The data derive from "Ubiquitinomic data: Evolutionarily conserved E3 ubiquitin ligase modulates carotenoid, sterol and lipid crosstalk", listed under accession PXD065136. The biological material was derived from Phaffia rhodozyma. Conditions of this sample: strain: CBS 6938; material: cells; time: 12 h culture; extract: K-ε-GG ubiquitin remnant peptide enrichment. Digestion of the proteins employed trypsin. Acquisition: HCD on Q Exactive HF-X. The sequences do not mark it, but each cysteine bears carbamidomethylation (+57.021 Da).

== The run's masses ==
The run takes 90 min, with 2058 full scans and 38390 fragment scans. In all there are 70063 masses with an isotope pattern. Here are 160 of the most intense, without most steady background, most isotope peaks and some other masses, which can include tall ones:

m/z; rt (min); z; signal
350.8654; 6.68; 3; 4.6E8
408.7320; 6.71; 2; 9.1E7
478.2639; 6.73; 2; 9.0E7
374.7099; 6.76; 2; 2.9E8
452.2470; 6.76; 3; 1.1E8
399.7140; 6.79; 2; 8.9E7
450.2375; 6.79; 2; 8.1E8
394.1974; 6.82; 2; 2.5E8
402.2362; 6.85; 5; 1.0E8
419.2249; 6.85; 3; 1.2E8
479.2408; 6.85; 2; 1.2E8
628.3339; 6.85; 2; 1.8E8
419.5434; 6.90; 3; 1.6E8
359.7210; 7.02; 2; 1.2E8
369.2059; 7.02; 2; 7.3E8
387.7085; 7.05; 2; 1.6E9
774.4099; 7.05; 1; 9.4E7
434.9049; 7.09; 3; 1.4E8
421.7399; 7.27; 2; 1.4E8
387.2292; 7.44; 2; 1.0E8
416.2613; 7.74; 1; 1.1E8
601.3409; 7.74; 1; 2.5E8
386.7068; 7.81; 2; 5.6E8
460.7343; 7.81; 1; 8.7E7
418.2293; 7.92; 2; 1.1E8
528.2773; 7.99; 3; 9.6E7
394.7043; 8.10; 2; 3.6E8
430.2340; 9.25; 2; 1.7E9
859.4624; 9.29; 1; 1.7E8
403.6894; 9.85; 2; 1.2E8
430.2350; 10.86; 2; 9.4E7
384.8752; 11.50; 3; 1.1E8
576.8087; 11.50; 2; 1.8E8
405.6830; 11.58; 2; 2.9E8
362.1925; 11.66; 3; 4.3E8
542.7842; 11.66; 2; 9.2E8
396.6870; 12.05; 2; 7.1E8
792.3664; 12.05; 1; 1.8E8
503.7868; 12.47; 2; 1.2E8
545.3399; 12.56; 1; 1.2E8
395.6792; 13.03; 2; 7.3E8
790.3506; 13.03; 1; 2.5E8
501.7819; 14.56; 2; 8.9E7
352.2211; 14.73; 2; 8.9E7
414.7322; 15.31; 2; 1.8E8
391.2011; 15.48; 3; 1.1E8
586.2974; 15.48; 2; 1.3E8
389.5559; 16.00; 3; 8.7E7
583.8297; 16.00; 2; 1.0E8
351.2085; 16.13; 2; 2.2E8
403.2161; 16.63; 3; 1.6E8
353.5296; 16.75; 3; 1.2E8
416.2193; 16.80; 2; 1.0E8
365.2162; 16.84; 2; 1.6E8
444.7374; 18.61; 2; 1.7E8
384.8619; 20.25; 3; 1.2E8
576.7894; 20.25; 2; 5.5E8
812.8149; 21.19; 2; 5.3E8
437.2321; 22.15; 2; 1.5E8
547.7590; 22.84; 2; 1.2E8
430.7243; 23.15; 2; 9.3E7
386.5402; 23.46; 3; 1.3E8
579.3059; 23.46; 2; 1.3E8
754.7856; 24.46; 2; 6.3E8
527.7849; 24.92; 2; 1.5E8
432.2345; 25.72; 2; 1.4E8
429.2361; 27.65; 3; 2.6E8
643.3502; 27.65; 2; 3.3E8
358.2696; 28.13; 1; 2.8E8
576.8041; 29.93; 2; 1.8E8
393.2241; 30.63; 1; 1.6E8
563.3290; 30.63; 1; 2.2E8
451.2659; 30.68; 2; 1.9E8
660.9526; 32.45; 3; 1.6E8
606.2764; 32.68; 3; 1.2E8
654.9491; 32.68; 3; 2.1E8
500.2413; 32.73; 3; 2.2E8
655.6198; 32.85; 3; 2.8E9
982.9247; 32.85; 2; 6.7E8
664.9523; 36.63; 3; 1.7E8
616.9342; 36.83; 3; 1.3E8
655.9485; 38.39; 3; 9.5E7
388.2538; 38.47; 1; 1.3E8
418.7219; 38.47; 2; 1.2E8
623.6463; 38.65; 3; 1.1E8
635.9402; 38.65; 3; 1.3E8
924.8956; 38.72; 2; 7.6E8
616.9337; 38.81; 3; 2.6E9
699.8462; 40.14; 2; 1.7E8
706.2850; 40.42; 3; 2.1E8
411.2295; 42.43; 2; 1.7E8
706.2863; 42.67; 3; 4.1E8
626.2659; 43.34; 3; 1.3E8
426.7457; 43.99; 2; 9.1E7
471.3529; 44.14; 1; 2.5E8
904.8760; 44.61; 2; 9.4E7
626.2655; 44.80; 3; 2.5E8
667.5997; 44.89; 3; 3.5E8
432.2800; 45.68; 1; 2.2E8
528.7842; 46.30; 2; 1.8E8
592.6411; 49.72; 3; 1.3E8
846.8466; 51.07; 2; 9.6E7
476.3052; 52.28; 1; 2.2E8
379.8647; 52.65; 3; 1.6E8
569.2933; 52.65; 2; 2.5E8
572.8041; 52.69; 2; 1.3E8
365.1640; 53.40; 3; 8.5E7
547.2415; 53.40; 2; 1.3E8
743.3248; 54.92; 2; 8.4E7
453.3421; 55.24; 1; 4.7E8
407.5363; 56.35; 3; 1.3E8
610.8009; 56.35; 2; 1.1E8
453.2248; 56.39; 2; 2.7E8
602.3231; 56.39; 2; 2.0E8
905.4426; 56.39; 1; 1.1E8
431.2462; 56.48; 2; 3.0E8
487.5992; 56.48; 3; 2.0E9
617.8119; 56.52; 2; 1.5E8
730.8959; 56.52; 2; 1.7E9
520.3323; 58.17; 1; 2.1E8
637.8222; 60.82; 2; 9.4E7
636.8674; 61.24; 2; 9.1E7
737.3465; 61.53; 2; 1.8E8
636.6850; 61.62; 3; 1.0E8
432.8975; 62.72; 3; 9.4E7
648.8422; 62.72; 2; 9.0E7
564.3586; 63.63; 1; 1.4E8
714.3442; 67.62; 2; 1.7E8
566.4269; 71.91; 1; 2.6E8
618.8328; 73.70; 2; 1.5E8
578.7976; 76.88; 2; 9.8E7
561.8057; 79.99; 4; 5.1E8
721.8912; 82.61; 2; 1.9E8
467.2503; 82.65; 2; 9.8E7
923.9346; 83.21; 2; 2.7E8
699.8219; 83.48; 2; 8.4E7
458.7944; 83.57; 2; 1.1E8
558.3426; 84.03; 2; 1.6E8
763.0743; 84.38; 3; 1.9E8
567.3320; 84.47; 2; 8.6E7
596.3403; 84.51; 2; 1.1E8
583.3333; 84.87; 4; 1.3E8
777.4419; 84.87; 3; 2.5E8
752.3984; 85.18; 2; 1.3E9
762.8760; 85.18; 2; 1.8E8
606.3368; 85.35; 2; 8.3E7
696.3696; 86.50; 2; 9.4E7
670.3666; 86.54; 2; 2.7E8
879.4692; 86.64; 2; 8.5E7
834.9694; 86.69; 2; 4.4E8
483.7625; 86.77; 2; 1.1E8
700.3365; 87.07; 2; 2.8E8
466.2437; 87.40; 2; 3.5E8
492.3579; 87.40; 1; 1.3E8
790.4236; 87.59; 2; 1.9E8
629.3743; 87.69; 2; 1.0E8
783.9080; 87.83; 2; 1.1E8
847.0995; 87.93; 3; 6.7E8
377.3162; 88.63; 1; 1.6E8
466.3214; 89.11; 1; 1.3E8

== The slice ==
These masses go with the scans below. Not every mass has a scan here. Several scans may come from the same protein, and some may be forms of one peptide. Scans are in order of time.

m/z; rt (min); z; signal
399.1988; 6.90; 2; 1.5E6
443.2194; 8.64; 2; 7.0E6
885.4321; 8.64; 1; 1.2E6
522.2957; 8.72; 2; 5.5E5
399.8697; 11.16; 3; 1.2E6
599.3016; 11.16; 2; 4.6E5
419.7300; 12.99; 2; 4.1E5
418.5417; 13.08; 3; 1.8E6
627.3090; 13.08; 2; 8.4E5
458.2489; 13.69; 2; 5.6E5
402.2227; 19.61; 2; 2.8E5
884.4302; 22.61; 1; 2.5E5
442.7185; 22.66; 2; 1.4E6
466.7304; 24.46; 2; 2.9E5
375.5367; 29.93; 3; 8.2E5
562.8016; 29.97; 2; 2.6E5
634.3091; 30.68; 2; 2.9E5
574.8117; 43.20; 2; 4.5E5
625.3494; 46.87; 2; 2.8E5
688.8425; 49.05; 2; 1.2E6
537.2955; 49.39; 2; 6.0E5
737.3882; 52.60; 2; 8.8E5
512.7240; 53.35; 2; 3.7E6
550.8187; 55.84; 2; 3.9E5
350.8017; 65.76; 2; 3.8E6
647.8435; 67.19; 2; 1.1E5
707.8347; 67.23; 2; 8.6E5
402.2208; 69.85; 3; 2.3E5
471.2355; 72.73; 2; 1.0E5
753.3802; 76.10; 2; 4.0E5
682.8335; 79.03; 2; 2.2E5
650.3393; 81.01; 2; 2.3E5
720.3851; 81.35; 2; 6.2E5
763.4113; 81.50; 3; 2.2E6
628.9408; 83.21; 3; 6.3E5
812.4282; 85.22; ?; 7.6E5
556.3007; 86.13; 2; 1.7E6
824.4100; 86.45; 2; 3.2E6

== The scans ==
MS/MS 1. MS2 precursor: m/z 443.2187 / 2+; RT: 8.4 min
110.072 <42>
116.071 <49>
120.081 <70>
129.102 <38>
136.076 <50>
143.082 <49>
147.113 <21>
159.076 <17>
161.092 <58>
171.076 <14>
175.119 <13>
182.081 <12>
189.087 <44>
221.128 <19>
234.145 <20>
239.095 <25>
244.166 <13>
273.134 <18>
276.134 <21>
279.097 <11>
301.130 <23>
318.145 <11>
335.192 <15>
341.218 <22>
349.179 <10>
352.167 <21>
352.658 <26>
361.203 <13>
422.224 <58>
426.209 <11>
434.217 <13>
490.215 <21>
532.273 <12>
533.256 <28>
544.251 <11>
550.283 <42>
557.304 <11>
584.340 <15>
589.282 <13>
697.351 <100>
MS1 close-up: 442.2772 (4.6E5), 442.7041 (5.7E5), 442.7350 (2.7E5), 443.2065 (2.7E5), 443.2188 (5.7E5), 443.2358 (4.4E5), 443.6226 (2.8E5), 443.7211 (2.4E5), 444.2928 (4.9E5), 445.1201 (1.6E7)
Ions assigned:
120.081,imm. F
129.102,y_1-H2O
147.113,y_1
161.092,a_2
171.076,b_2-H2O
189.087,b_2
234.145,y_2
276.134,FQ internal
318.145,b_3-H2O
335.192,y_3
349.179,y_6++
422.224,y_4
434.217,precursor-H2O++
532.273,y_5-H2O
533.256,y_5-NH3
550.283,y_5
697.351,y_6
Leading candidate: STFQSTSK
Probability: 0.99
Protein: Zinc finger protein 706 (A0A0F7SSI4, Phaffia rhodozyma)

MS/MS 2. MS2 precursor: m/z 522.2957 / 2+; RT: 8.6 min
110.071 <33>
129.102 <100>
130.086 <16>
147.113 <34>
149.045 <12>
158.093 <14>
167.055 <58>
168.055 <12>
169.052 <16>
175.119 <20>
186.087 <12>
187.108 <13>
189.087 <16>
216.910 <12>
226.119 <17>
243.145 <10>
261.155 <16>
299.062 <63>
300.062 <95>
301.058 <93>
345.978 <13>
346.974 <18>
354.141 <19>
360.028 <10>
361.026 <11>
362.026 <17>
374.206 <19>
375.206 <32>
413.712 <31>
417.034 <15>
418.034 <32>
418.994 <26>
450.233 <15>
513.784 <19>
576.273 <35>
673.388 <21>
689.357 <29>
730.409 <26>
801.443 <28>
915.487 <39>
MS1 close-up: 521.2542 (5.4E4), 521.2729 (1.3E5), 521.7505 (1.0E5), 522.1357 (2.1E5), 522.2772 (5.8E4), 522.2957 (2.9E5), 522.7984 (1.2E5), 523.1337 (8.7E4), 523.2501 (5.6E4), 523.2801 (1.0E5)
Ions assigned:
129.102,y_1-H2O
130.086,y_1-NH3
147.113,y_1
226.119,b_2-NH3
243.145,b_2
513.784,precursor-NH3++
673.388,y_7
730.409,y_8
801.443,y_9
915.487,y_10
Leading candidate: KNAGPAGSTLK
Probability: 0.99
Protein: Zinc finger protein 706 (A0A0F7SSI4, Phaffia rhodozyma)

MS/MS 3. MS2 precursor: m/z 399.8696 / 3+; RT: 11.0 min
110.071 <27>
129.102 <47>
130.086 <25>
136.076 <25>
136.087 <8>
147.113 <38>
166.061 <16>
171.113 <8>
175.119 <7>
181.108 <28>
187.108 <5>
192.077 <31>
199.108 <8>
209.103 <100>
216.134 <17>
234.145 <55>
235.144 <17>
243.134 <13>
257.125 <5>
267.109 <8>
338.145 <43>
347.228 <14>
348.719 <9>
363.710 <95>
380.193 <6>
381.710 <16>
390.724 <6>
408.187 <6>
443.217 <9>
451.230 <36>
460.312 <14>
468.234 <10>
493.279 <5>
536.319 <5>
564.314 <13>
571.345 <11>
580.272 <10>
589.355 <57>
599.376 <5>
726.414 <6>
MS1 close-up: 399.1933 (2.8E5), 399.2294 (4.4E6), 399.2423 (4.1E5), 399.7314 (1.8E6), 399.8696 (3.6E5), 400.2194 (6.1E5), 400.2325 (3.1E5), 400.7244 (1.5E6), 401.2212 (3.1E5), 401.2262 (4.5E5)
Ions assigned:
110.071,imm. H
136.076,imm. Y
175.119,y_1
235.144,a_2
443.217,y_3
468.234,y_8++
580.272,y_4
Leading candidate: YVAGQVHHMR
Probability: 0.90
Protein: C-8 sterol isomerase (A0A0F7SRL8, Phaffia rhodozyma)

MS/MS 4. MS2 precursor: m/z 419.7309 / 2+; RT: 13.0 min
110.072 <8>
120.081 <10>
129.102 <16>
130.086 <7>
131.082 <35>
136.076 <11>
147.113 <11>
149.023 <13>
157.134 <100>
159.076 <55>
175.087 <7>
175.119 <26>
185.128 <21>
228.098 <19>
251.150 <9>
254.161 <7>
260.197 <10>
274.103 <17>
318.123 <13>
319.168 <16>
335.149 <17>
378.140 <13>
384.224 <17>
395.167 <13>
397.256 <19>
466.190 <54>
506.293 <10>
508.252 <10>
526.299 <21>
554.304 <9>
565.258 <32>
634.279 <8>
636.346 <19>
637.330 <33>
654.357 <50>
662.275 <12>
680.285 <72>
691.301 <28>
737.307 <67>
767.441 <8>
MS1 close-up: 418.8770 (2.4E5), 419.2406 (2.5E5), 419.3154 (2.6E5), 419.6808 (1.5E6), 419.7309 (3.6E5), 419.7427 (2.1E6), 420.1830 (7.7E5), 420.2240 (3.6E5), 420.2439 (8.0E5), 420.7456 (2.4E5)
Ions assigned:
110.072,imm. H
175.119,y_1
Leading candidate: DQLAHVR
Probability: 0.60
Protein: non-specific serine/threonine protein kinase (A0A0F7SLX2, Phaffia rhodozyma), if the peptide is right
Probably co-isolated: ALQEHLK [z=2] - y_1 147.113, b_2 185.128, y_2 260.197, y_3 397.256, y_4 526.299, y_5 654.357, y_6 767.441

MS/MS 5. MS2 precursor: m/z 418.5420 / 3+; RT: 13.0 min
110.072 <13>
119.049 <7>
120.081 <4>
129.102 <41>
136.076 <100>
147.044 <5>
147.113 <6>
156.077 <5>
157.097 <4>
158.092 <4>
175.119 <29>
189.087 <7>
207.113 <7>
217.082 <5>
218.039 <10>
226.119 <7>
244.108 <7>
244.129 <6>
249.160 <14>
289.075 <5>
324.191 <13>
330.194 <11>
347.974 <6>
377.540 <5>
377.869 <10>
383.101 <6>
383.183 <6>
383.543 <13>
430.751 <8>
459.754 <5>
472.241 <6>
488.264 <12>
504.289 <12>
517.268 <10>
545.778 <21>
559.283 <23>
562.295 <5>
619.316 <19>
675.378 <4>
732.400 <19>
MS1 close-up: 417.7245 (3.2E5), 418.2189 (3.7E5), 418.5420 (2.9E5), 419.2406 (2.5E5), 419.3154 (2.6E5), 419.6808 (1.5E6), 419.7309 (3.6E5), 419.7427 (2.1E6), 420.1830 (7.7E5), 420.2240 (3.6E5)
Ions assigned:
136.076,imm. Y
158.092,y_1-NH3
175.119,y_1
244.129,DK internal
430.751,y_6++
472.241,DDKL internal
488.264,y_7++
504.289,y_3
545.778,y_8++
619.316,y_4
732.400,y_5
Leading candidate: YDDKLDSK[GG]R
Probability: 0.99
Protein: Amino acid transporter (A0A0F7SYK0, Phaffia rhodozyma)

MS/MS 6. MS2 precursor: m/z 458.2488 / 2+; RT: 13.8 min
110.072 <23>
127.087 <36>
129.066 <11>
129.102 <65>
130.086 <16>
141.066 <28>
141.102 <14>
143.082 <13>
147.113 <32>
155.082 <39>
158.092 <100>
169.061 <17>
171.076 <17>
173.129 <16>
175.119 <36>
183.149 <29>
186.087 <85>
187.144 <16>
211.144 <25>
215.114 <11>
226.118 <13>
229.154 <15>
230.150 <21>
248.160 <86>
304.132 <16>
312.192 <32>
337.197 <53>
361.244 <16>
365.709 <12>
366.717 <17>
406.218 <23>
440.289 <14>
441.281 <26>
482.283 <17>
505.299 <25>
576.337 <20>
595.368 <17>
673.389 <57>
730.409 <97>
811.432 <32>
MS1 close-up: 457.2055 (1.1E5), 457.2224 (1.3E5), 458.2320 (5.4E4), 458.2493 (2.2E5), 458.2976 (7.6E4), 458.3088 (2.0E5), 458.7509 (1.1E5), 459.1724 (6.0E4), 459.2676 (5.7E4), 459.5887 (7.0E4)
Against scan 2, the neutral mass is about 128.09 Da lighter. The peaks in common include that scan's y_1, y_7 and y_8.
Ions assigned:
127.087,GP-CO internal
129.066,AG internal
129.102,y_1-H2O
130.086,y_1-NH3
147.113,y_1
155.082,GP internal
158.092,a_2
169.061,b_2-NH3
186.087,b_2
215.114,a_3
226.118,AGP internal
337.197,y_7++
361.244,y_3
365.709,y_8++
505.299,y_5
576.337,y_6
673.389,y_7
730.409,y_8
Leading candidate: NAGPAGSTLK
Probability: 0.98
Protein: Zinc finger protein 706 (A0A0F7SSI4, Phaffia rhodozyma)

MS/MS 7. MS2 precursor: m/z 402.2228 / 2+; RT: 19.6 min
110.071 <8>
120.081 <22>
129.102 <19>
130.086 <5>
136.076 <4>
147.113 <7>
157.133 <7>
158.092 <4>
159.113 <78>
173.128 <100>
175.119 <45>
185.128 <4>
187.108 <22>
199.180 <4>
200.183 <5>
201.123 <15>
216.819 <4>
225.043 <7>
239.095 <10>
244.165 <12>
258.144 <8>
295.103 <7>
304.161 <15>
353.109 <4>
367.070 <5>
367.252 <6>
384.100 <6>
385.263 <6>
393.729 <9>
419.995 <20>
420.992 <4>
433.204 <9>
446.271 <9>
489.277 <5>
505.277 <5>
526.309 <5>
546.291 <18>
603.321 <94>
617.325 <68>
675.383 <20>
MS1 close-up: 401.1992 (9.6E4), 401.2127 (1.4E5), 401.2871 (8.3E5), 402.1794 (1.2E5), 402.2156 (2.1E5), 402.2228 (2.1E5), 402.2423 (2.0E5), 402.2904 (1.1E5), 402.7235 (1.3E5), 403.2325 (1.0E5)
Ions assigned:
158.092,y_1-NH3
173.128,a_2
175.119,y_1
201.123,b_2
258.144,b_3
489.277,y_5
603.321,y_7
Leading candidate: SLGGGSGLR
Probability: 0.55
Protein: Hd-domain pdease-like protein (A0A0F7SEM5, Phaffia rhodozyma), if the peptide is right

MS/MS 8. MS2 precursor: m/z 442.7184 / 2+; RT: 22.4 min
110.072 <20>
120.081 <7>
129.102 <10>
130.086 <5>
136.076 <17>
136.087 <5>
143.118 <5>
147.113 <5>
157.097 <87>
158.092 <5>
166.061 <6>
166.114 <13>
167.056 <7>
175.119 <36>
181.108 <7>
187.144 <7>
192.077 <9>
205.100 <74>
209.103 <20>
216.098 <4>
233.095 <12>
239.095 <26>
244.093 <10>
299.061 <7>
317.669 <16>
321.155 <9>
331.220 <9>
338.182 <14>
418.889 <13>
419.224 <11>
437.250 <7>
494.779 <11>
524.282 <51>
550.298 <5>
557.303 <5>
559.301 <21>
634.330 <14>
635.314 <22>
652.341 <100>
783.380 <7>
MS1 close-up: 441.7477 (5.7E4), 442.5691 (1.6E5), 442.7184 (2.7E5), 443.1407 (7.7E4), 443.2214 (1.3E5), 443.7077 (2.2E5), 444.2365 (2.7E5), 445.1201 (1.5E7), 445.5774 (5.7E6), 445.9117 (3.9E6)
Ions assigned:
136.076,imm. Y
158.092,y_1-NH3
175.119,y_1
205.100,a_2
216.098,QS internal
233.095,b_2
317.669,y_5-H2O++
321.155,y_2-NH3
338.182,y_2
437.250,y_3
524.282,y_4
634.330,y_5-H2O
635.314,y_5-NH3
652.341,y_5
783.380,y_6
Leading candidate: TMQSVYR
Probability: 0.99
Protein: Mitochondrial inheritance and actin cytoskeleton organization protein (A0A0F7SLF7, Phaffia rhodozyma)

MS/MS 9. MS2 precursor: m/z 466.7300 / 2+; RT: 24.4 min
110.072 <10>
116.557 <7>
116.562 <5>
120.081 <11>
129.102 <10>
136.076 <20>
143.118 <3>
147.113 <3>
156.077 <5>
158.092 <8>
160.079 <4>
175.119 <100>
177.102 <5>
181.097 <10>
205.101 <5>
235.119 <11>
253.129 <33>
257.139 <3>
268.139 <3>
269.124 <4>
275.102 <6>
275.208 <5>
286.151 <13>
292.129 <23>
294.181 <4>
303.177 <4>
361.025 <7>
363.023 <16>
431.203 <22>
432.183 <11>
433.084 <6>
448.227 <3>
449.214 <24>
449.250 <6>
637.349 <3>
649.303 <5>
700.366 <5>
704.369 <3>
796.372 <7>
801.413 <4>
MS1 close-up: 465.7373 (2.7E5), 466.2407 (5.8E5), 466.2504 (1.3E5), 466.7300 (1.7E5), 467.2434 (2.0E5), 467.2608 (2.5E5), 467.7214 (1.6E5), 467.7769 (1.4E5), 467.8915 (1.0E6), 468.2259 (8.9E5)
Ions assigned:
120.081,imm. F
129.102,y_1-H2O
136.076,imm. Y
147.113,y_1
205.101,a_2
275.208,y_2
700.366,y_5
801.413,y_6
Leading candidate: MTYFDKK
Probability: 0.80
Protein: Calcium-binding protein NCS-1 (A0A0F7SGL1, Phaffia rhodozyma), if the peptide is right

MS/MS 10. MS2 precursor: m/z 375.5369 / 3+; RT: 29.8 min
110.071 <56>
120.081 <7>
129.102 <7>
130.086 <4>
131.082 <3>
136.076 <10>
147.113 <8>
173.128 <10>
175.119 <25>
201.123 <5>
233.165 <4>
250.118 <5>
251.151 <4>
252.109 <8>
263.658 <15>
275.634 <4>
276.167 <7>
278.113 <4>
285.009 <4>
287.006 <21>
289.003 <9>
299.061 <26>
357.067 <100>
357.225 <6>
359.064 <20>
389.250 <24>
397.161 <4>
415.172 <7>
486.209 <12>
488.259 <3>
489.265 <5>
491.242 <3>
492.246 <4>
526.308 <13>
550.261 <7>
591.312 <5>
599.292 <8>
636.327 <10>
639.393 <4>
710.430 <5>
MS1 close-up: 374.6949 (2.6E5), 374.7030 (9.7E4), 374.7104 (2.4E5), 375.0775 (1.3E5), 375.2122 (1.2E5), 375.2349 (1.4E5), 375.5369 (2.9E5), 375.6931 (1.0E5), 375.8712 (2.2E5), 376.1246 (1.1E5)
Ions assigned:
110.071,imm. H
136.076,imm. Y
175.119,y_1
250.118,NY-CO internal
251.151,LH internal
252.109,b_2
263.658,y_4++
276.167,y_2
278.113,NY internal
389.250,y_3
397.161,b_3-H2O
415.172,b_3
486.209,b_4
526.308,y_4
599.292,b_5
639.393,y_5
710.430,y_6
Leading candidate: HNYALHLTR
Probability: 0.99
Protein: Chaperone, endoplasmic reticulum protein-folding, fungi (A0A0F7SGH9, Phaffia rhodozyma)

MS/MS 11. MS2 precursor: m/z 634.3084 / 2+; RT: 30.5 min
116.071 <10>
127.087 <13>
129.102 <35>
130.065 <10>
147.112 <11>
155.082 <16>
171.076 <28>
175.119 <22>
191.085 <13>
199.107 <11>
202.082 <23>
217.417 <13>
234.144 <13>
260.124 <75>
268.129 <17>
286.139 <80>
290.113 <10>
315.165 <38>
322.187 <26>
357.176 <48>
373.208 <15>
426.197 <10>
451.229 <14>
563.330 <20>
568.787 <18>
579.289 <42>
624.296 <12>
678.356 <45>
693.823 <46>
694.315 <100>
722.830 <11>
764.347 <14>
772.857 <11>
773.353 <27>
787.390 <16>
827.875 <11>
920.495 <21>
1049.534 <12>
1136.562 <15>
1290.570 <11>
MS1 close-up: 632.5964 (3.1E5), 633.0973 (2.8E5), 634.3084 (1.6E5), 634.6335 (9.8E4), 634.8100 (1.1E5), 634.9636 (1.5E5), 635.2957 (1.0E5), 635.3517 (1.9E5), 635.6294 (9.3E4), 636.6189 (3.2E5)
Ions assigned:
175.119,y_1
191.085,a_2
322.187,y_2
357.176,VQE internal
451.229,y_3
568.787,y_8++
579.289,y_4
678.356,y_5
920.495,y_6
1049.534,y_7
1136.562,y_8
Leading candidate: MSEK[GG]VQEFR
Probability: 0.99
Protein: DNA helicase (A0A0F7SLT8, Phaffia rhodozyma)

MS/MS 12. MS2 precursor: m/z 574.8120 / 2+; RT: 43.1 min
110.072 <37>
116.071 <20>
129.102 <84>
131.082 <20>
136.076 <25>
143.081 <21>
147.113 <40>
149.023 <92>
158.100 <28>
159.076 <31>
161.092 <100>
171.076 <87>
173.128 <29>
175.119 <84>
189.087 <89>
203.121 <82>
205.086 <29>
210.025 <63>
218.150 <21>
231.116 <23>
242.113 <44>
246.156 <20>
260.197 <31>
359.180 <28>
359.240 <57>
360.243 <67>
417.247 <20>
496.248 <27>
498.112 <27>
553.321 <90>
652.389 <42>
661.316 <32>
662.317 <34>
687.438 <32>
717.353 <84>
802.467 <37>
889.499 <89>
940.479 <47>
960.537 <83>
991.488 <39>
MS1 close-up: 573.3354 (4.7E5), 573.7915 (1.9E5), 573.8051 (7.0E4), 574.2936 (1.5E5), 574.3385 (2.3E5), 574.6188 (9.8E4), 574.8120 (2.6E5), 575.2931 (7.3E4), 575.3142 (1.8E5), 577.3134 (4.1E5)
Ions assigned:
129.102,y_1-H2O
147.113,y_1
161.092,a_2
171.076,b_2-H2O
189.087,b_2
242.113,b_3-H2O
260.197,y_2
687.438,y_6
802.467,y_7
889.499,y_8
960.537,y_9
Leading candidate: TSASDSNLILK
Probability: 0.99
Protein: Arginine N-methyltransferase 2 (A0A0F7STU0, Phaffia rhodozyma)

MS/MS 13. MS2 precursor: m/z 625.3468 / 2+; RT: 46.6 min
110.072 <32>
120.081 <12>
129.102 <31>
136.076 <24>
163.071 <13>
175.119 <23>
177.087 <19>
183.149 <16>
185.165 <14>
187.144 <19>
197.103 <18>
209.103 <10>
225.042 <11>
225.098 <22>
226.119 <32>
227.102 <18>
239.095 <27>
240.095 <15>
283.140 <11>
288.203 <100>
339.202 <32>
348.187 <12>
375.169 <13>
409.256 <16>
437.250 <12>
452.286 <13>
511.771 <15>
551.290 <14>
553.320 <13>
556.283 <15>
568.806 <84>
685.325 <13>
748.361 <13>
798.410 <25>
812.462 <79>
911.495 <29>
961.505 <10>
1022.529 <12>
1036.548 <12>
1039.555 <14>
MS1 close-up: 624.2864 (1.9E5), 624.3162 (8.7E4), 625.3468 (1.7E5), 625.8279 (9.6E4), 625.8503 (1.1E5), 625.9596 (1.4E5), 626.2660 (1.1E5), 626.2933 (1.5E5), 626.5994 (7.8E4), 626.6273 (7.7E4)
Ions assigned:
110.072,imm. H
129.102,y_1-H2O
183.149,a_2
339.202,b_3
348.187,y_3
452.286,b_4
511.771,y_9-NH3++
556.283,y_5
568.806,y_10++
685.325,y_6
798.410,y_7
911.495,y_8
1022.529,y_9-NH3
1039.555,y_9
Leading candidate: LPQLLEHASNK
Probability: 0.99
Protein: Zinc finger protein 706 (A0A0F7SSI4, Phaffia rhodozyma)

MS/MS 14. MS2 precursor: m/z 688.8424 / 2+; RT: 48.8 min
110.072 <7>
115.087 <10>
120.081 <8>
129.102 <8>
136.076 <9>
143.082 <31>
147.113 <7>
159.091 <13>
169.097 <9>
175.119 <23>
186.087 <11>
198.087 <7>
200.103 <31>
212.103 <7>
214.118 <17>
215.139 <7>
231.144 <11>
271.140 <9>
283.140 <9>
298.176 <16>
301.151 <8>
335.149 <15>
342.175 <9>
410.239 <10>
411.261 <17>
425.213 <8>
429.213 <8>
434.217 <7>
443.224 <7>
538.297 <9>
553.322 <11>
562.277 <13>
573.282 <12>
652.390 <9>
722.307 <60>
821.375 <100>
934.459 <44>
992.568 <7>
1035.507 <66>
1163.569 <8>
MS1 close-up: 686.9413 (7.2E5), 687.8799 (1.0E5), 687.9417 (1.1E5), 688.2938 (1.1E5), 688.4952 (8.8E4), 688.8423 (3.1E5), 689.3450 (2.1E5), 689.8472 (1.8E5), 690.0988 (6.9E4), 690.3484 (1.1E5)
Ions assigned:
115.087,a_2
143.082,b_2
175.119,y_1
200.103,AQ internal
214.118,b_3
215.139,TI internal
271.140,AAQ internal
283.140,AQT-H2O internal
301.151,AQT internal
335.149,y_2
342.175,b_4
425.213,b_5-H2O
434.217,y_3
443.224,b_5
538.297,b_6-H2O
562.277,y_4
573.282,y_9-H2O++
722.307,y_5
821.375,y_6
934.459,y_7
1035.507,y_8
1163.569,y_9
Leading candidate: AAAQTIVCQVCR
Probability: 0.99
Protein: Zinc finger protein 706 (A0A0F7SSI4, Phaffia rhodozyma)

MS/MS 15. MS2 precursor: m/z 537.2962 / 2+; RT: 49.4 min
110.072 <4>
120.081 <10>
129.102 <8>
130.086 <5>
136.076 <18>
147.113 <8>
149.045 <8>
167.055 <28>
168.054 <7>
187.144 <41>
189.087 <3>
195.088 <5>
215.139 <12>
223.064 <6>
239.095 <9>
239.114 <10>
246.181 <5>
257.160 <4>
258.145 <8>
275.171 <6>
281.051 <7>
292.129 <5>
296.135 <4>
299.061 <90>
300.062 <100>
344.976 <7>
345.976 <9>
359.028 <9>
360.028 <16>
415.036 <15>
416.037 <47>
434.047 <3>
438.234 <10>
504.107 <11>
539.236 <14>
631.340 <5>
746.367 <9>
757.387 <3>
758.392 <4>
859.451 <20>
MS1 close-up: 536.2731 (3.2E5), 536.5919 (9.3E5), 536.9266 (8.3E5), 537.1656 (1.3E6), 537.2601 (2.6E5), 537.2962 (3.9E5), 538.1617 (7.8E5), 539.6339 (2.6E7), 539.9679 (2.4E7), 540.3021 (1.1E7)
Ions assigned:
129.102,y_1-H2O
130.086,y_1-NH3
147.113,y_1
187.144,a_2
215.139,b_2
246.181,y_2
631.340,y_6
746.367,y_7
859.451,y_8
Leading candidate: TLLDNAAEVK
Probability: 0.99
Protein: RNA helicase (A0A0F7SJ58, Phaffia rhodozyma)

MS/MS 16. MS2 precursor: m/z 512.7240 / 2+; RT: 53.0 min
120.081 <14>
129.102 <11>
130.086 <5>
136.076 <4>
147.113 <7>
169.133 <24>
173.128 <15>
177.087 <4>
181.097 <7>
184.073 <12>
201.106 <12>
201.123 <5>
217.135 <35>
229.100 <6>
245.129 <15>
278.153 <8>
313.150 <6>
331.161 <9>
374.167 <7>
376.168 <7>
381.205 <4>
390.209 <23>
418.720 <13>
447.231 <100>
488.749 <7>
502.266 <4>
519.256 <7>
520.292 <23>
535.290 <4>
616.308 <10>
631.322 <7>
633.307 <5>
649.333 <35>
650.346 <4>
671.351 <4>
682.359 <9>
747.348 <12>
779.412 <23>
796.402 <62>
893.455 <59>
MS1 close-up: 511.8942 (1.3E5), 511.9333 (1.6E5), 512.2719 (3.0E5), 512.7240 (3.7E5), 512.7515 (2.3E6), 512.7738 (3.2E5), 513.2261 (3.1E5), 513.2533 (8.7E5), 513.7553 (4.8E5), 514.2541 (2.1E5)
Ions assigned:
120.081,imm. F
173.128,a_2
177.087,y_2
201.123,b_2
313.150,y_4-H2O
331.161,y_4
Leading candidate: TVADCFPGSA
Probability: 0.70
Protein: Zinc finger protein 706 (A0A0F7SSI4, Phaffia rhodozyma), if the peptide is right

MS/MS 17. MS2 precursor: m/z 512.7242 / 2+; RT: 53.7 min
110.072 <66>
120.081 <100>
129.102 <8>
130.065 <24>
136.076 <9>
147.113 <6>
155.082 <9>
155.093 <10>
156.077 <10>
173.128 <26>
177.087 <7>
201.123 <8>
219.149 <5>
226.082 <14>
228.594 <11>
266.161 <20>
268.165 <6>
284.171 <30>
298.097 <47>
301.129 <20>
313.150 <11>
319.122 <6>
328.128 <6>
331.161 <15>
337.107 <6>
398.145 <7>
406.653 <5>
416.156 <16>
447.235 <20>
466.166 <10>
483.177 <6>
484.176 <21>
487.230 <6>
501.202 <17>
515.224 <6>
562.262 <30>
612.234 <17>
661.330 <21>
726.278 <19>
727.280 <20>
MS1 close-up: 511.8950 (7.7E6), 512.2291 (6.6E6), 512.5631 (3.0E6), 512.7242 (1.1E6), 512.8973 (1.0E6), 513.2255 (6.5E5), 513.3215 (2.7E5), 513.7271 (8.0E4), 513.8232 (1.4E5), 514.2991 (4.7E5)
Ions assigned:
120.081,imm. F
173.128,a_2
177.087,y_2
201.123,b_2
313.150,y_4-H2O
331.161,y_4
Leading candidate: TVADCFPGSA
Probability: 0.70
Protein: Zinc finger protein 706 (A0A0F7SSI4, Phaffia rhodozyma), if the peptide is right
Probably co-isolated: HCWQNFVDYHK [z=3] - y_1 147.113, y_2 284.171, b_2 298.097, y_3 447.235, b_3 484.176, y_4 562.262, b_4 612.234, y_5 661.330, b_5 726.278

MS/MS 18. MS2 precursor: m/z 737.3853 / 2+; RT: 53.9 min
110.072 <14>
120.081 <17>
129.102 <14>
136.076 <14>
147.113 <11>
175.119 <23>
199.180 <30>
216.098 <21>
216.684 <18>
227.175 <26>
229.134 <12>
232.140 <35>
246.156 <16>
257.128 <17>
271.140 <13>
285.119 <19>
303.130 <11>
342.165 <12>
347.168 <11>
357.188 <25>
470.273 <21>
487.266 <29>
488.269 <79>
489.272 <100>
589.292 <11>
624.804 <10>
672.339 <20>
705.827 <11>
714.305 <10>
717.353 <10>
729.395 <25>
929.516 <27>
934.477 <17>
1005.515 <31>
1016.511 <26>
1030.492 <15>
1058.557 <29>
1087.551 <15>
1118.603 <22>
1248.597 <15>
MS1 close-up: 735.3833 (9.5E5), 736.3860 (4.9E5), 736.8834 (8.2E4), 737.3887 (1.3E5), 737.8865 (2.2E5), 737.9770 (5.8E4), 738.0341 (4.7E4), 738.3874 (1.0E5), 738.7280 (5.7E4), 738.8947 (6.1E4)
Ions assigned:
175.119,y_1
216.098,b_2
246.156,y_2
285.119,b_3-H2O
303.130,b_3
470.273,y_5-NH3
729.395,y_7
929.516,y_9
1058.557,y_10
Leading candidate: TNSIESINQAGLAR
Probability: 0.99
Protein: DNA-binding cell division cycle control protein (A0A0F7SFS3, Phaffia rhodozyma)

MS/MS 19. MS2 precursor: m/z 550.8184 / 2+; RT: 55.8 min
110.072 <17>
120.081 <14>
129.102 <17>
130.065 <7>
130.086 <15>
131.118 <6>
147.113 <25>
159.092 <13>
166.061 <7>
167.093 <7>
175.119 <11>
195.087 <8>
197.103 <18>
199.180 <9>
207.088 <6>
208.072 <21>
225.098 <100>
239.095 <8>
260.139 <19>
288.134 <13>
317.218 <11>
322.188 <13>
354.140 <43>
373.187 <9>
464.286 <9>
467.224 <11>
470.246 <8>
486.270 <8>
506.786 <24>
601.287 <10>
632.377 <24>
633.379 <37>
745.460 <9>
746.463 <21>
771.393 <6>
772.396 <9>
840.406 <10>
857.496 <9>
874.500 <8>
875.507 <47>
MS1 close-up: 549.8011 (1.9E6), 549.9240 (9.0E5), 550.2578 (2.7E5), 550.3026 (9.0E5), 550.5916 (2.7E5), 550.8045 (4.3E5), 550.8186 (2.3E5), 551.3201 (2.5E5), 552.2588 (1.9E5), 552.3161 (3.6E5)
Ions assigned:
110.072,imm. H
120.081,imm. F
129.102,y_1-H2O
130.086,y_1-NH3
147.113,y_1
199.180,a_2
Leading candidate: ILFHQALMK
Probability: 0.35
Protein: Hd-domain pdease-like protein (A0A0F7SEM5, Phaffia rhodozyma), if the peptide is right
Probably co-isolated: SHELPAFGIK [z=2] - b_2 225.098, y_3 317.218, b_3 354.140, y_4 464.286, b_4 467.224, y_6 632.377, y_7 745.460, y_8 874.500

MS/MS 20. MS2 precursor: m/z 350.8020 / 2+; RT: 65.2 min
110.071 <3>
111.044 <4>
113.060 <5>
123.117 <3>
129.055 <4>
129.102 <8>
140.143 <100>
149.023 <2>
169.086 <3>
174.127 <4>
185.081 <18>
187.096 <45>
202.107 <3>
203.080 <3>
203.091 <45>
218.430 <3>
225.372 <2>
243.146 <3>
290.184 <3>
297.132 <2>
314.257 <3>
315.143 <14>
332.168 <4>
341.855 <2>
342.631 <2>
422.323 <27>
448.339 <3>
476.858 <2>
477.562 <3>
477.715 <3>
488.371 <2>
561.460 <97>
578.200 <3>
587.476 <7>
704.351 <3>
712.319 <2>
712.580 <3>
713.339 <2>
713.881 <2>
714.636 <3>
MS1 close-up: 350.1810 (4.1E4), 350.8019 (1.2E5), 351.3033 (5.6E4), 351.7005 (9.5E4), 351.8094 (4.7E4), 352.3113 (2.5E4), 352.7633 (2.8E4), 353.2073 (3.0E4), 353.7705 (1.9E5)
Ions assigned: none made
Leading candidate: unknown

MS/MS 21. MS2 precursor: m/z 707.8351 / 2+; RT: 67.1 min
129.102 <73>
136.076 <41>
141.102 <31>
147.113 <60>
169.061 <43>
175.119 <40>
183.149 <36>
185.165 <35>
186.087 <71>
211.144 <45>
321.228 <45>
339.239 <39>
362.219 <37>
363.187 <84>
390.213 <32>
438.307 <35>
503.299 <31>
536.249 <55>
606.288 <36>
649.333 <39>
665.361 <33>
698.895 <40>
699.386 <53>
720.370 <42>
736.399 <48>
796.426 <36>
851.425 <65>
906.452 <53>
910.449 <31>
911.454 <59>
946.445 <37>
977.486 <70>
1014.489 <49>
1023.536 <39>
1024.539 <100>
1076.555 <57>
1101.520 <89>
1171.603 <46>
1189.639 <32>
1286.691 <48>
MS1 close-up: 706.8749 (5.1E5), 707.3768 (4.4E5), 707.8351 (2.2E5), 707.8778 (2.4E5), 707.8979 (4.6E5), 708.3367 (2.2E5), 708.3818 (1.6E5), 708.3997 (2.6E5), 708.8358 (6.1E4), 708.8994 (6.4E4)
Ions assigned:
136.076,imm. Y
169.061,b_2-NH3
175.119,y_1
186.087,b_2
606.288,y_10-H2O++
665.361,y_5
736.399,y_6
851.425,y_7
1014.489,y_8
1101.520,y_9
Leading candidate: GQQSYDATEIFR
Probability: 0.99
Protein: ER vesicle integral membrane protein involved in establishing cell polarity, signaling and protein degradation (A0A0F7SQH8, Phaffia rhodozyma)
Probably co-isolated: KPIVAWAIGTCAK [z=2] - y_1 147.113, b_3 339.239, b_4 438.307, y_5 536.249, y_6 649.333, y_7 720.370, y_8 906.452, y_9 977.486, y_10 1076.555, y_11 1189.639, y_12 1286.691

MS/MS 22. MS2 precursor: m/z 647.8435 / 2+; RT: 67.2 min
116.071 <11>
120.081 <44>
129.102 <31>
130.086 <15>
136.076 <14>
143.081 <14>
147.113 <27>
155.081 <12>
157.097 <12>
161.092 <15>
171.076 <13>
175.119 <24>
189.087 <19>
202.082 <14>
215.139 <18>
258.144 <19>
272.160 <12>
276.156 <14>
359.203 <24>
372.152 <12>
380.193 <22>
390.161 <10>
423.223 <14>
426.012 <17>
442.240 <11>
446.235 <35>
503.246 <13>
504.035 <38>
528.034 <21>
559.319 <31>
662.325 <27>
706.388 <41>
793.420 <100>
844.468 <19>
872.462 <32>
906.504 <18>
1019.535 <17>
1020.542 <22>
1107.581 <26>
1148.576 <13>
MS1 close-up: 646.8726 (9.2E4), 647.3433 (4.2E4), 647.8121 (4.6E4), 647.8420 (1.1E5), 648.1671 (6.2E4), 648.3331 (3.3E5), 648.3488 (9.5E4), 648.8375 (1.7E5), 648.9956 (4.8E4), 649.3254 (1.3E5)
Ions assigned:
120.081,imm. F
129.102,y_1-H2O
130.086,y_1-NH3
136.076,imm. Y
147.113,y_1
258.144,y_2-H2O
276.156,y_2
380.193,b_7++
423.223,y_3
442.240,b_4
662.325,b_6
844.468,a_8
872.462,b_8
1019.535,b_9
1148.576,b_10
Leading candidate: GRLDGYPLFEK
Probability: 0.99
Protein: Glycerol-3-phosphate dehydrogenase [NAD(+)] (A0A0F7SKH5, Phaffia rhodozyma)

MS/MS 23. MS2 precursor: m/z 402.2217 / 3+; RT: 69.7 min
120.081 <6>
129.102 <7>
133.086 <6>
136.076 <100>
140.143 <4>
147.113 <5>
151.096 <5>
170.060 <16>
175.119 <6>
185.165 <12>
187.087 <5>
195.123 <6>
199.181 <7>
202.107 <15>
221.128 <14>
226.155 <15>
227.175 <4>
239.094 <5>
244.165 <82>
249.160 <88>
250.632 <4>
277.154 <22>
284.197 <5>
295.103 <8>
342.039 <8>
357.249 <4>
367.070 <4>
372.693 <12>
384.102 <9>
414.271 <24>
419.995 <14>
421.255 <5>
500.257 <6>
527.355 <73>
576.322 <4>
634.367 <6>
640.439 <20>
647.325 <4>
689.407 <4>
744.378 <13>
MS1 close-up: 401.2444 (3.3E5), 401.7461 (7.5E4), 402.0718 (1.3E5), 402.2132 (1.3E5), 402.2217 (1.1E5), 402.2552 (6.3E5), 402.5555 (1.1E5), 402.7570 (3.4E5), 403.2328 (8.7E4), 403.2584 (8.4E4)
Ions assigned:
120.081,imm. F
175.119,y_1
185.165,a_2
250.632,y_4++
372.693,y_6++
500.257,y_4
647.325,y_5
744.378,y_6
Leading candidate: VITFPFHTSR
Probability: 0.90
Protein: Hd-domain pdease-like protein (A0A0F7SEM5, Phaffia rhodozyma)

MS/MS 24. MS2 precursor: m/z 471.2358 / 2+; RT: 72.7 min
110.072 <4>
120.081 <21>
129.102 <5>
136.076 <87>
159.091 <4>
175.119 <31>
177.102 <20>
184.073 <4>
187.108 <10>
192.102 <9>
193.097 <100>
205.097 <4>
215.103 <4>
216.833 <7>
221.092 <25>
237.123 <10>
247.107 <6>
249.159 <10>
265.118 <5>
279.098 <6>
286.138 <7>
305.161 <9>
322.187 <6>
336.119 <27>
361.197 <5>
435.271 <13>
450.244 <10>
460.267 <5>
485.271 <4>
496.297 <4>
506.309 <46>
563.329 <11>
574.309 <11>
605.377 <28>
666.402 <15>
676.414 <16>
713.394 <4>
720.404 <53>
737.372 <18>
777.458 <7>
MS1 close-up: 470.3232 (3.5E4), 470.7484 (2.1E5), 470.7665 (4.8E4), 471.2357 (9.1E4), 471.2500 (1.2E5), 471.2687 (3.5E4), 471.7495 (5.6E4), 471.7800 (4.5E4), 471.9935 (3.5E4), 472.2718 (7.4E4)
Ions assigned:
120.081,imm. F
136.076,imm. Y
159.091,imm. W
175.119,y_1
177.102,a_2
205.097,b_2
361.197,y_2
460.267,y_3
574.309,y_4
737.372,y_5
Leading candidate: GFYNVWR
Probability: 0.99
Protein: Dbl homology (DH) domain (A0A0F7SGS2, Phaffia rhodozyma)
Probably co-isolated: GYDVALFR [z=2] - b_2 221.092, y_2 322.187, b_3 336.119, y_3 435.271, y_4 506.309, y_5 605.377, y_6 720.404

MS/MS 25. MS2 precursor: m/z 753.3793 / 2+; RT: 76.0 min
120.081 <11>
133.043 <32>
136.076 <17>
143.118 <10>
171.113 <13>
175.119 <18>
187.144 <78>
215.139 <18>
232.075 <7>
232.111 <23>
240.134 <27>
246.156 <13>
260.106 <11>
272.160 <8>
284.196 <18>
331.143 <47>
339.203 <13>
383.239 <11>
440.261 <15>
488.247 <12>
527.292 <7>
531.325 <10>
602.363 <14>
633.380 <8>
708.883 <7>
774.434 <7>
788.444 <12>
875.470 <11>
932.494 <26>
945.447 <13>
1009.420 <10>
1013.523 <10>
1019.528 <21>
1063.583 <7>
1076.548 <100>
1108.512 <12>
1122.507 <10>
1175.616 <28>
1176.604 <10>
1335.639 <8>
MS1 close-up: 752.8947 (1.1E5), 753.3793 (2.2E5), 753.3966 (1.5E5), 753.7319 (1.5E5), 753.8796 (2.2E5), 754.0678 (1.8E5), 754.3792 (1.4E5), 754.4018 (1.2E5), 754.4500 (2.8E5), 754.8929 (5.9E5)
Ions assigned:
133.043,imm. C(cam)
143.118,a_2
171.113,b_2
175.119,y_1
232.075,AC internal
232.111,CV-CO internal
246.156,y_2
260.106,CV internal
331.143,b_3
531.325,y_5
602.363,y_6
788.444,y_7
875.470,y_8
932.494,y_9
1019.528,y_10
1076.548,y_11
1175.616,y_12
1335.639,y_13
Leading candidate: VACVGSGSWATALAR
Probability: 0.99
Protein: Glycerol-3-phosphate dehydrogenase [NAD(+)] (A0A0F7SKH5, Phaffia rhodozyma)
Probably co-isolated: GIIIYSEAMSPPAR [z=2] - b_3 284.196, y_4 440.261, y_5 527.292, y_9 945.447, y_10 1108.512

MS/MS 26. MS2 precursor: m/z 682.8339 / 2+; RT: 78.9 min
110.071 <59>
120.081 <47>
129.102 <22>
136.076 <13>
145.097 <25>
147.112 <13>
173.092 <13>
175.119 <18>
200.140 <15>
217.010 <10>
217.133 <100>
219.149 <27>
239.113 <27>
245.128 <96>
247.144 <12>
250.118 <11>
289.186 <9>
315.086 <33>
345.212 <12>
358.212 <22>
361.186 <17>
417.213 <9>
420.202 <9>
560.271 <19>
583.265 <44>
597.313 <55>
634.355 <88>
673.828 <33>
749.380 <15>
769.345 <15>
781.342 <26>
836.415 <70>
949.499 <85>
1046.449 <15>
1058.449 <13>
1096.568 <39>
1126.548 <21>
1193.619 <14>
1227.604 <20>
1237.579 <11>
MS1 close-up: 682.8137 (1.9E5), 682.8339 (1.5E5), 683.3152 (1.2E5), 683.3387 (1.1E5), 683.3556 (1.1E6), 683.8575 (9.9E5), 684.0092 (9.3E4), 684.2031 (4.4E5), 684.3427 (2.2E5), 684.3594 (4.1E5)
Ions assigned:
110.071,imm. H
120.081,imm. F
136.076,imm. Y
175.119,y_1
239.113,b_2
673.828,precursor-H2O++
1126.548,y_9
1227.604,y_10
Leading candidate: HTADDYFNILR
Probability: 0.90
Protein: C-8 sterol isomerase (A0A0F7SRL8, Phaffia rhodozyma)
Probably co-isolated: TAPFLSDPTFAAK [z=2] - y_1 147.112, b_2 173.092, y_3 289.186, b_4 417.213, y_6 634.355, y_7 749.380, y_8 836.415, y_9 949.499, y_10 1096.568, y_11 1193.619

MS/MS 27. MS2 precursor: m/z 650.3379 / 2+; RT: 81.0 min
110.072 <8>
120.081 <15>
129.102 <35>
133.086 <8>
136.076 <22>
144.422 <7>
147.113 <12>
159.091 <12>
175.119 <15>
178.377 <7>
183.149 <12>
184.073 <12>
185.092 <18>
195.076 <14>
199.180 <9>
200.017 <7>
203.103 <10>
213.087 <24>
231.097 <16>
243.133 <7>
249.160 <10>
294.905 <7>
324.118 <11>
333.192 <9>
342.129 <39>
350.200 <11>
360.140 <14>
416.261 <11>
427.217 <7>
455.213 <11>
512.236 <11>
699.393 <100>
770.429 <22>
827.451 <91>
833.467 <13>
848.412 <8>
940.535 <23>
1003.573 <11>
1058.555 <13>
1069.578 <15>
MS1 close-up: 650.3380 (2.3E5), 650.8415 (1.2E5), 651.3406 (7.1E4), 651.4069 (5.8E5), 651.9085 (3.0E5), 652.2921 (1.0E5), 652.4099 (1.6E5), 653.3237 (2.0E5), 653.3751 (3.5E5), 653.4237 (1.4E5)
Ions assigned: none made
Leading candidate: no peptide assigned

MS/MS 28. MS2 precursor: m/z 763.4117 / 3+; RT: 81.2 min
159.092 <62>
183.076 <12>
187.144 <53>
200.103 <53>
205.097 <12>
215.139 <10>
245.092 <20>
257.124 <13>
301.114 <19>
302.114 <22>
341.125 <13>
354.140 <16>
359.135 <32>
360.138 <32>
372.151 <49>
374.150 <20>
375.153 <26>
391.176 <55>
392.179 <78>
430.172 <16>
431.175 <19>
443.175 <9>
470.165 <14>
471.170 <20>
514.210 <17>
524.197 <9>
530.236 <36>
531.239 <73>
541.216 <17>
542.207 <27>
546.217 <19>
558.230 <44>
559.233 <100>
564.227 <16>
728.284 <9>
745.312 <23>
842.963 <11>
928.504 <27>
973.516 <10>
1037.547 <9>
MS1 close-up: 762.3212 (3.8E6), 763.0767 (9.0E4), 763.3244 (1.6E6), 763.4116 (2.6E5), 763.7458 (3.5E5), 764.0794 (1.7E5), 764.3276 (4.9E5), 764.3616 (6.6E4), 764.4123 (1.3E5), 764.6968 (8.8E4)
Ions assigned:
187.144,a_2
215.139,b_2
842.963,y_15++
928.504,y_8
973.516,y_17++
1037.547,y_18++
Leading candidate: TIQNFAQQSLTKPILVNCGR
Probability: 0.60
Protein: RNA helicase (A0A0F7SJ58, Phaffia rhodozyma), if the peptide is right

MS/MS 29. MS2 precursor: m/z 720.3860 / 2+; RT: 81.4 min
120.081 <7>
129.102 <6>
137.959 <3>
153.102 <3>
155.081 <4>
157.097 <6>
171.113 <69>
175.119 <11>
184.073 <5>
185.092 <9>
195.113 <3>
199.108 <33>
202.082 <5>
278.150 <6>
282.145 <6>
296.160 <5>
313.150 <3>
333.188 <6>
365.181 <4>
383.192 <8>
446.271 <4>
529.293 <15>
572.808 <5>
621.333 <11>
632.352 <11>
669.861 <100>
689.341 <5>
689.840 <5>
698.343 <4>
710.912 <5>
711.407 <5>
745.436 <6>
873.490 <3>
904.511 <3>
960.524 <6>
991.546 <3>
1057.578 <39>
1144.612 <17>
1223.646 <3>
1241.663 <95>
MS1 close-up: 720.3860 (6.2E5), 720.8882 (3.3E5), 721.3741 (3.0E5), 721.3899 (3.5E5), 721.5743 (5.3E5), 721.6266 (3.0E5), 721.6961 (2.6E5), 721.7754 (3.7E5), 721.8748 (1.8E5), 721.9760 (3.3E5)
Ions assigned:
157.097,PS-CO internal
171.113,a_2
175.119,y_1
185.092,PS internal
195.113,PP internal
199.108,b_2
278.150,b_3-H2O
282.145,PPS internal
296.160,b_3
313.150,PSQ internal
333.188,y_3
365.181,b_4-H2O
383.192,b_4
446.271,y_4
529.293,y_9++
572.808,y_10++
621.333,y_11++
632.352,y_5
669.861,y_12++
745.436,y_6
873.490,y_7
960.524,y_8
1057.578,y_9
1144.612,y_10
1223.646,y_11-H2O
1241.663,y_11
Leading candidate: TPPSPSQIWLSAR
Probability: 0.99
Protein: Mitochondrial inheritance and actin cytoskeleton organization protein (A0A0F7SLF7, Phaffia rhodozyma)

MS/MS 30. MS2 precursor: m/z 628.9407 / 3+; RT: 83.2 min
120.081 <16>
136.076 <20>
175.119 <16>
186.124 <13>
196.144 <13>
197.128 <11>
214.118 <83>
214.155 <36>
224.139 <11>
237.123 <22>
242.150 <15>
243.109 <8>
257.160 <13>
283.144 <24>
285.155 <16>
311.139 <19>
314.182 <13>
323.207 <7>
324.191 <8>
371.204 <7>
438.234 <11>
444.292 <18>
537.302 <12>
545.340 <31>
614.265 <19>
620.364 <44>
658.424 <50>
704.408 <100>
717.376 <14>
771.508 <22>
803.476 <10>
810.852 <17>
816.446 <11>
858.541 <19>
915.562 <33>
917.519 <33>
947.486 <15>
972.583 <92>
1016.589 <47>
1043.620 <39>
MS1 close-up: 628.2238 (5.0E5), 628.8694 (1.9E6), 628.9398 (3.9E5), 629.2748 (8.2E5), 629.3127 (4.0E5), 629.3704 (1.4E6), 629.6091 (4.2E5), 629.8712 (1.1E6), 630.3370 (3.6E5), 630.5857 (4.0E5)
Ions assigned: none made
Leading candidate: unidentified
Some peaks fit a peptide that may have been co-isolated: GGVAGGSILTGVLR [z=2] - y_1 175.119, b_3 214.118, b_4 285.155, y_4 444.292, y_5 545.340, y_6 658.424, y_7 771.508, y_8 858.541, y_9 915.562, y_10 972.583, y_11 1043.620

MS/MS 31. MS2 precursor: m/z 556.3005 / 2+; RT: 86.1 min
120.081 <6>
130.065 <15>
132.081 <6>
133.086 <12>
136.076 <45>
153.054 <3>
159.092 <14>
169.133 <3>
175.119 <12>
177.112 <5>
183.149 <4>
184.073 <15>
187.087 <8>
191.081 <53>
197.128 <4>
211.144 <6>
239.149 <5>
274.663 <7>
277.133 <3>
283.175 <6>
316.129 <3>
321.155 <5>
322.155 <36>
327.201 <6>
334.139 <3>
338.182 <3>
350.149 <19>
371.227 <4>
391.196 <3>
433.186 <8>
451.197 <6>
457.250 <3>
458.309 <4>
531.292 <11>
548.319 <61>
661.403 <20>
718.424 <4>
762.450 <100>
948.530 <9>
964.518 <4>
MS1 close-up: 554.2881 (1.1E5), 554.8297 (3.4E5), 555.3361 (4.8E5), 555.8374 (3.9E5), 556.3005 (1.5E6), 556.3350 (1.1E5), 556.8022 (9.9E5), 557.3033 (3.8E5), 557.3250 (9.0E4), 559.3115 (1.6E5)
Ions assigned:
136.076,imm. Y
159.092,imm. W
175.119,y_1
183.149,LP-CO internal
211.144,LP internal
274.663,y_4++
321.155,y_2-NH3
322.155,a_2
338.182,y_2
350.149,b_2
433.186,b_3-H2O
451.197,b_3
531.292,y_4-NH3
548.319,y_4
661.403,y_5
762.450,y_6
948.530,y_7
Leading candidate: YWTLPLYR
Probability: 0.99
Protein: Arginine N-methyltransferase 2 (A0A0F7STU0, Phaffia rhodozyma)

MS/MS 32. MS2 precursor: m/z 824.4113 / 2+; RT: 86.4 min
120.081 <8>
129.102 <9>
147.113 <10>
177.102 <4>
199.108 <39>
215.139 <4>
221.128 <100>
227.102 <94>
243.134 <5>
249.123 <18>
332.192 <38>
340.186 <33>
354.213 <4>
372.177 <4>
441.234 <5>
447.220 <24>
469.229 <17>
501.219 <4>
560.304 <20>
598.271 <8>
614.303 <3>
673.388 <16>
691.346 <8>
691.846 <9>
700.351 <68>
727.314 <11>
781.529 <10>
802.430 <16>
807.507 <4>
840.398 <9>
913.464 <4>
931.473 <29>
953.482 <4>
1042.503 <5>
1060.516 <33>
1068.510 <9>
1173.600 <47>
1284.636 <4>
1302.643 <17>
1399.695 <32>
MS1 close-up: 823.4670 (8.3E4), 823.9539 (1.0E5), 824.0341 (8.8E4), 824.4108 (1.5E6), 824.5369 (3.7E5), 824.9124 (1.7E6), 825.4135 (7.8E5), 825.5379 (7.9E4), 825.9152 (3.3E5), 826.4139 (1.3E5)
Ions assigned:
120.081,imm. F
129.102,y_1-H2O
147.113,y_1
199.108,PE-CO internal
215.139,EL-CO internal
221.128,a_2
227.102,PE internal
243.134,EL internal
249.123,b_2
332.192,y_3
340.186,PEL internal
372.177,ELE internal
447.220,y_4
469.229,PELE internal
501.219,ELEE internal
560.304,y_5
598.271,PELEE internal
673.388,y_6
691.346,y_12-H2O++
691.846,y_12-H2O++ isotope
700.351,y_12++
727.314,PELEEE internal
802.430,y_7
913.464,y_8-H2O
931.473,y_8
1042.503,y_9-H2O
1060.516,y_9
1173.600,y_10
1284.636,y_11-H2O
1302.643,y_11
1399.695,y_12
Leading candidate: TFPELEEELLDGQK
Probability: 0.99
Protein: Glycerol-3-phosphate dehydrogenase [NAD(+)] (A0A0F7SKH5, Phaffia rhodozyma)

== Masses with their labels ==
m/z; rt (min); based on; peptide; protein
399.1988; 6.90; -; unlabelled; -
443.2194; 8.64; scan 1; STFQSTSK; Zinc finger protein 706 (A0A0F7SSI4)
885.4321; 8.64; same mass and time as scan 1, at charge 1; STFQSTSK; Zinc finger protein 706 (A0A0F7SSI4)
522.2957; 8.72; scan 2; KNAGPAGSTLK; Zinc finger protein 706 (A0A0F7SSI4)
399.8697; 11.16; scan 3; YVAGQVHHMR; C-8 sterol isomerase (A0A0F7SRL8)
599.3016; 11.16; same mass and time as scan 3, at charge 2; YVAGQVHHMR; C-8 sterol isomerase (A0A0F7SRL8)
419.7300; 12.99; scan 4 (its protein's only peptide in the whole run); DQLAHVR (uncertain); non-specific serine/threonine protein kinase (A0A0F7SLX2), if the peptide is right (rests on one peptide)
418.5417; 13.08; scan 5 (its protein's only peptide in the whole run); YDDKLDSK[GG]R; Amino acid transporter (A0A0F7SYK0) (rests on one peptide)
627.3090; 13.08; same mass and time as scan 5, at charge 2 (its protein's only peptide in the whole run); YDDKLDSK[GG]R; Amino acid transporter (A0A0F7SYK0) (rests on one peptide)
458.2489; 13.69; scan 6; NAGPAGSTLK; Zinc finger protein 706 (A0A0F7SSI4)
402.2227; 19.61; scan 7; SLGGGSGLR (uncertain); Hd-domain pdease-like protein (A0A0F7SEM5), if the peptide is right
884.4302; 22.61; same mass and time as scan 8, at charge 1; TMQSVYR; Mitochondrial inheritance and actin cytoskeleton organization protein (A0A0F7SLF7)
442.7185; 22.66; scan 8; TMQSVYR; Mitochondrial inheritance and actin cytoskeleton organization protein (A0A0F7SLF7)
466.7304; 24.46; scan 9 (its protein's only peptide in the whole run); MTYFDKK (uncertain); Calcium-binding protein NCS-1 (A0A0F7SGL1), if the peptide is right (rests on one peptide)
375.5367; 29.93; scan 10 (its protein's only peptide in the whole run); HNYALHLTR; Chaperone, endoplasmic reticulum protein-folding, fungi (A0A0F7SGH9) (rests on one peptide)
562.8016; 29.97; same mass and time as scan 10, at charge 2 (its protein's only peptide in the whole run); HNYALHLTR; Chaperone, endoplasmic reticulum protein-folding, fungi (A0A0F7SGH9) (rests on one peptide)
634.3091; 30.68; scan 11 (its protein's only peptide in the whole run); MSEK[GG]VQEFR; DNA helicase (A0A0F7SLT8) (rests on one peptide)
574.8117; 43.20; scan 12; TSASDSNLILK; Arginine N-methyltransferase 2 (A0A0F7STU0)
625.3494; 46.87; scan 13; LPQLLEHASNK; Zinc finger protein 706 (A0A0F7SSI4)
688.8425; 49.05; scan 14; AAAQTIVCQVCR; Zinc finger protein 706 (A0A0F7SSI4)
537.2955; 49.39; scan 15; TLLDNAAEVK; RNA helicase (A0A0F7SJ58)
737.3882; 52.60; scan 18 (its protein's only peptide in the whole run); TNSIESINQAGLAR; DNA-binding cell division cycle control protein (A0A0F7SFS3) (rests on one peptide)
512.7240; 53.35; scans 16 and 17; TVADCFPGSA (uncertain); Zinc finger protein 706 (A0A0F7SSI4), if the peptide is right
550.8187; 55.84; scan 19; ILFHQALMK (only a guess); Hd-domain pdease-like protein (A0A0F7SEM5), if the peptide is right
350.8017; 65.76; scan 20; unlabelled; -
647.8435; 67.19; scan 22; GRLDGYPLFEK; Glycerol-3-phosphate dehydrogenase [NAD(+)] (A0A0F7SKH5)
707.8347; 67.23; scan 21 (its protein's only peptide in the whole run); GQQSYDATEIFR; ER vesicle integral membrane protein involved in establishing cell polarity, signaling and protein degradation (A0A0F7SQH8) (rests on one peptide)
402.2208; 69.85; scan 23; VITFPFHTSR; Hd-domain pdease-like protein (A0A0F7SEM5)
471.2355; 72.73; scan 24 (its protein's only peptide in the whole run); GFYNVWR; Dbl homology (DH) domain (A0A0F7SGS2) (rests on one peptide)
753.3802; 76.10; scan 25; VACVGSGSWATALAR; Glycerol-3-phosphate dehydrogenase [NAD(+)] (A0A0F7SKH5)
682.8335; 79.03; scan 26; HTADDYFNILR; C-8 sterol isomerase (A0A0F7SRL8)
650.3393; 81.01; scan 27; unlabelled; -
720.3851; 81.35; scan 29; TPPSPSQIWLSAR; Mitochondrial inheritance and actin cytoskeleton organization protein (A0A0F7SLF7)
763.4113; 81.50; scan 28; TIQNFAQQSLTKPILVNCGR (uncertain); RNA helicase (A0A0F7SJ58), if the peptide is right
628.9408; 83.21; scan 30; unlabelled; -
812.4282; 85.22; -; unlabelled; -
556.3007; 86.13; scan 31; YWTLPLYR; Arginine N-methyltransferase 2 (A0A0F7STU0)
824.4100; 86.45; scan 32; TFPELEEELLDGQK; Glycerol-3-phosphate dehydrogenase [NAD(+)] (A0A0F7SKH5)

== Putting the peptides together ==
- Scans 1, 2, 6, 13 and 14: 5 peptides of Zinc finger protein 706 (A0A0F7SSI4, Phaffia rhodozyma). These scans cover residues 19-29 and 32-62 of its 75 residues. Scans 16 and 17 may belong here too.
- Scans 3 and 26: 2 peptides of C-8 sterol isomerase (A0A0F7SRL8, Phaffia rhodozyma). These scans cover residues 132-142 and 158-167 of its 230 residues.
- Scans 8 and 29: 2 peptides of Mitochondrial inheritance and actin cytoskeleton organization protein (A0A0F7SLF7, Phaffia rhodozyma). These scans cover residues 186-198 and 685-691 of its 896 residues.
- Scans 12 and 31: 2 peptides of Arginine N-methyltransferase 2 (A0A0F7STU0, Phaffia rhodozyma). These scans cover residues 132-142 and 374-381 of its 389 residues.
- Scans 22, 25 and 32: 3 peptides of Glycerol-3-phosphate dehydrogenase [NAD(+)] (A0A0F7SKH5, Phaffia rhodozyma). These scans cover residues 118-132, 398-411 and 429-439 of its 457 residues.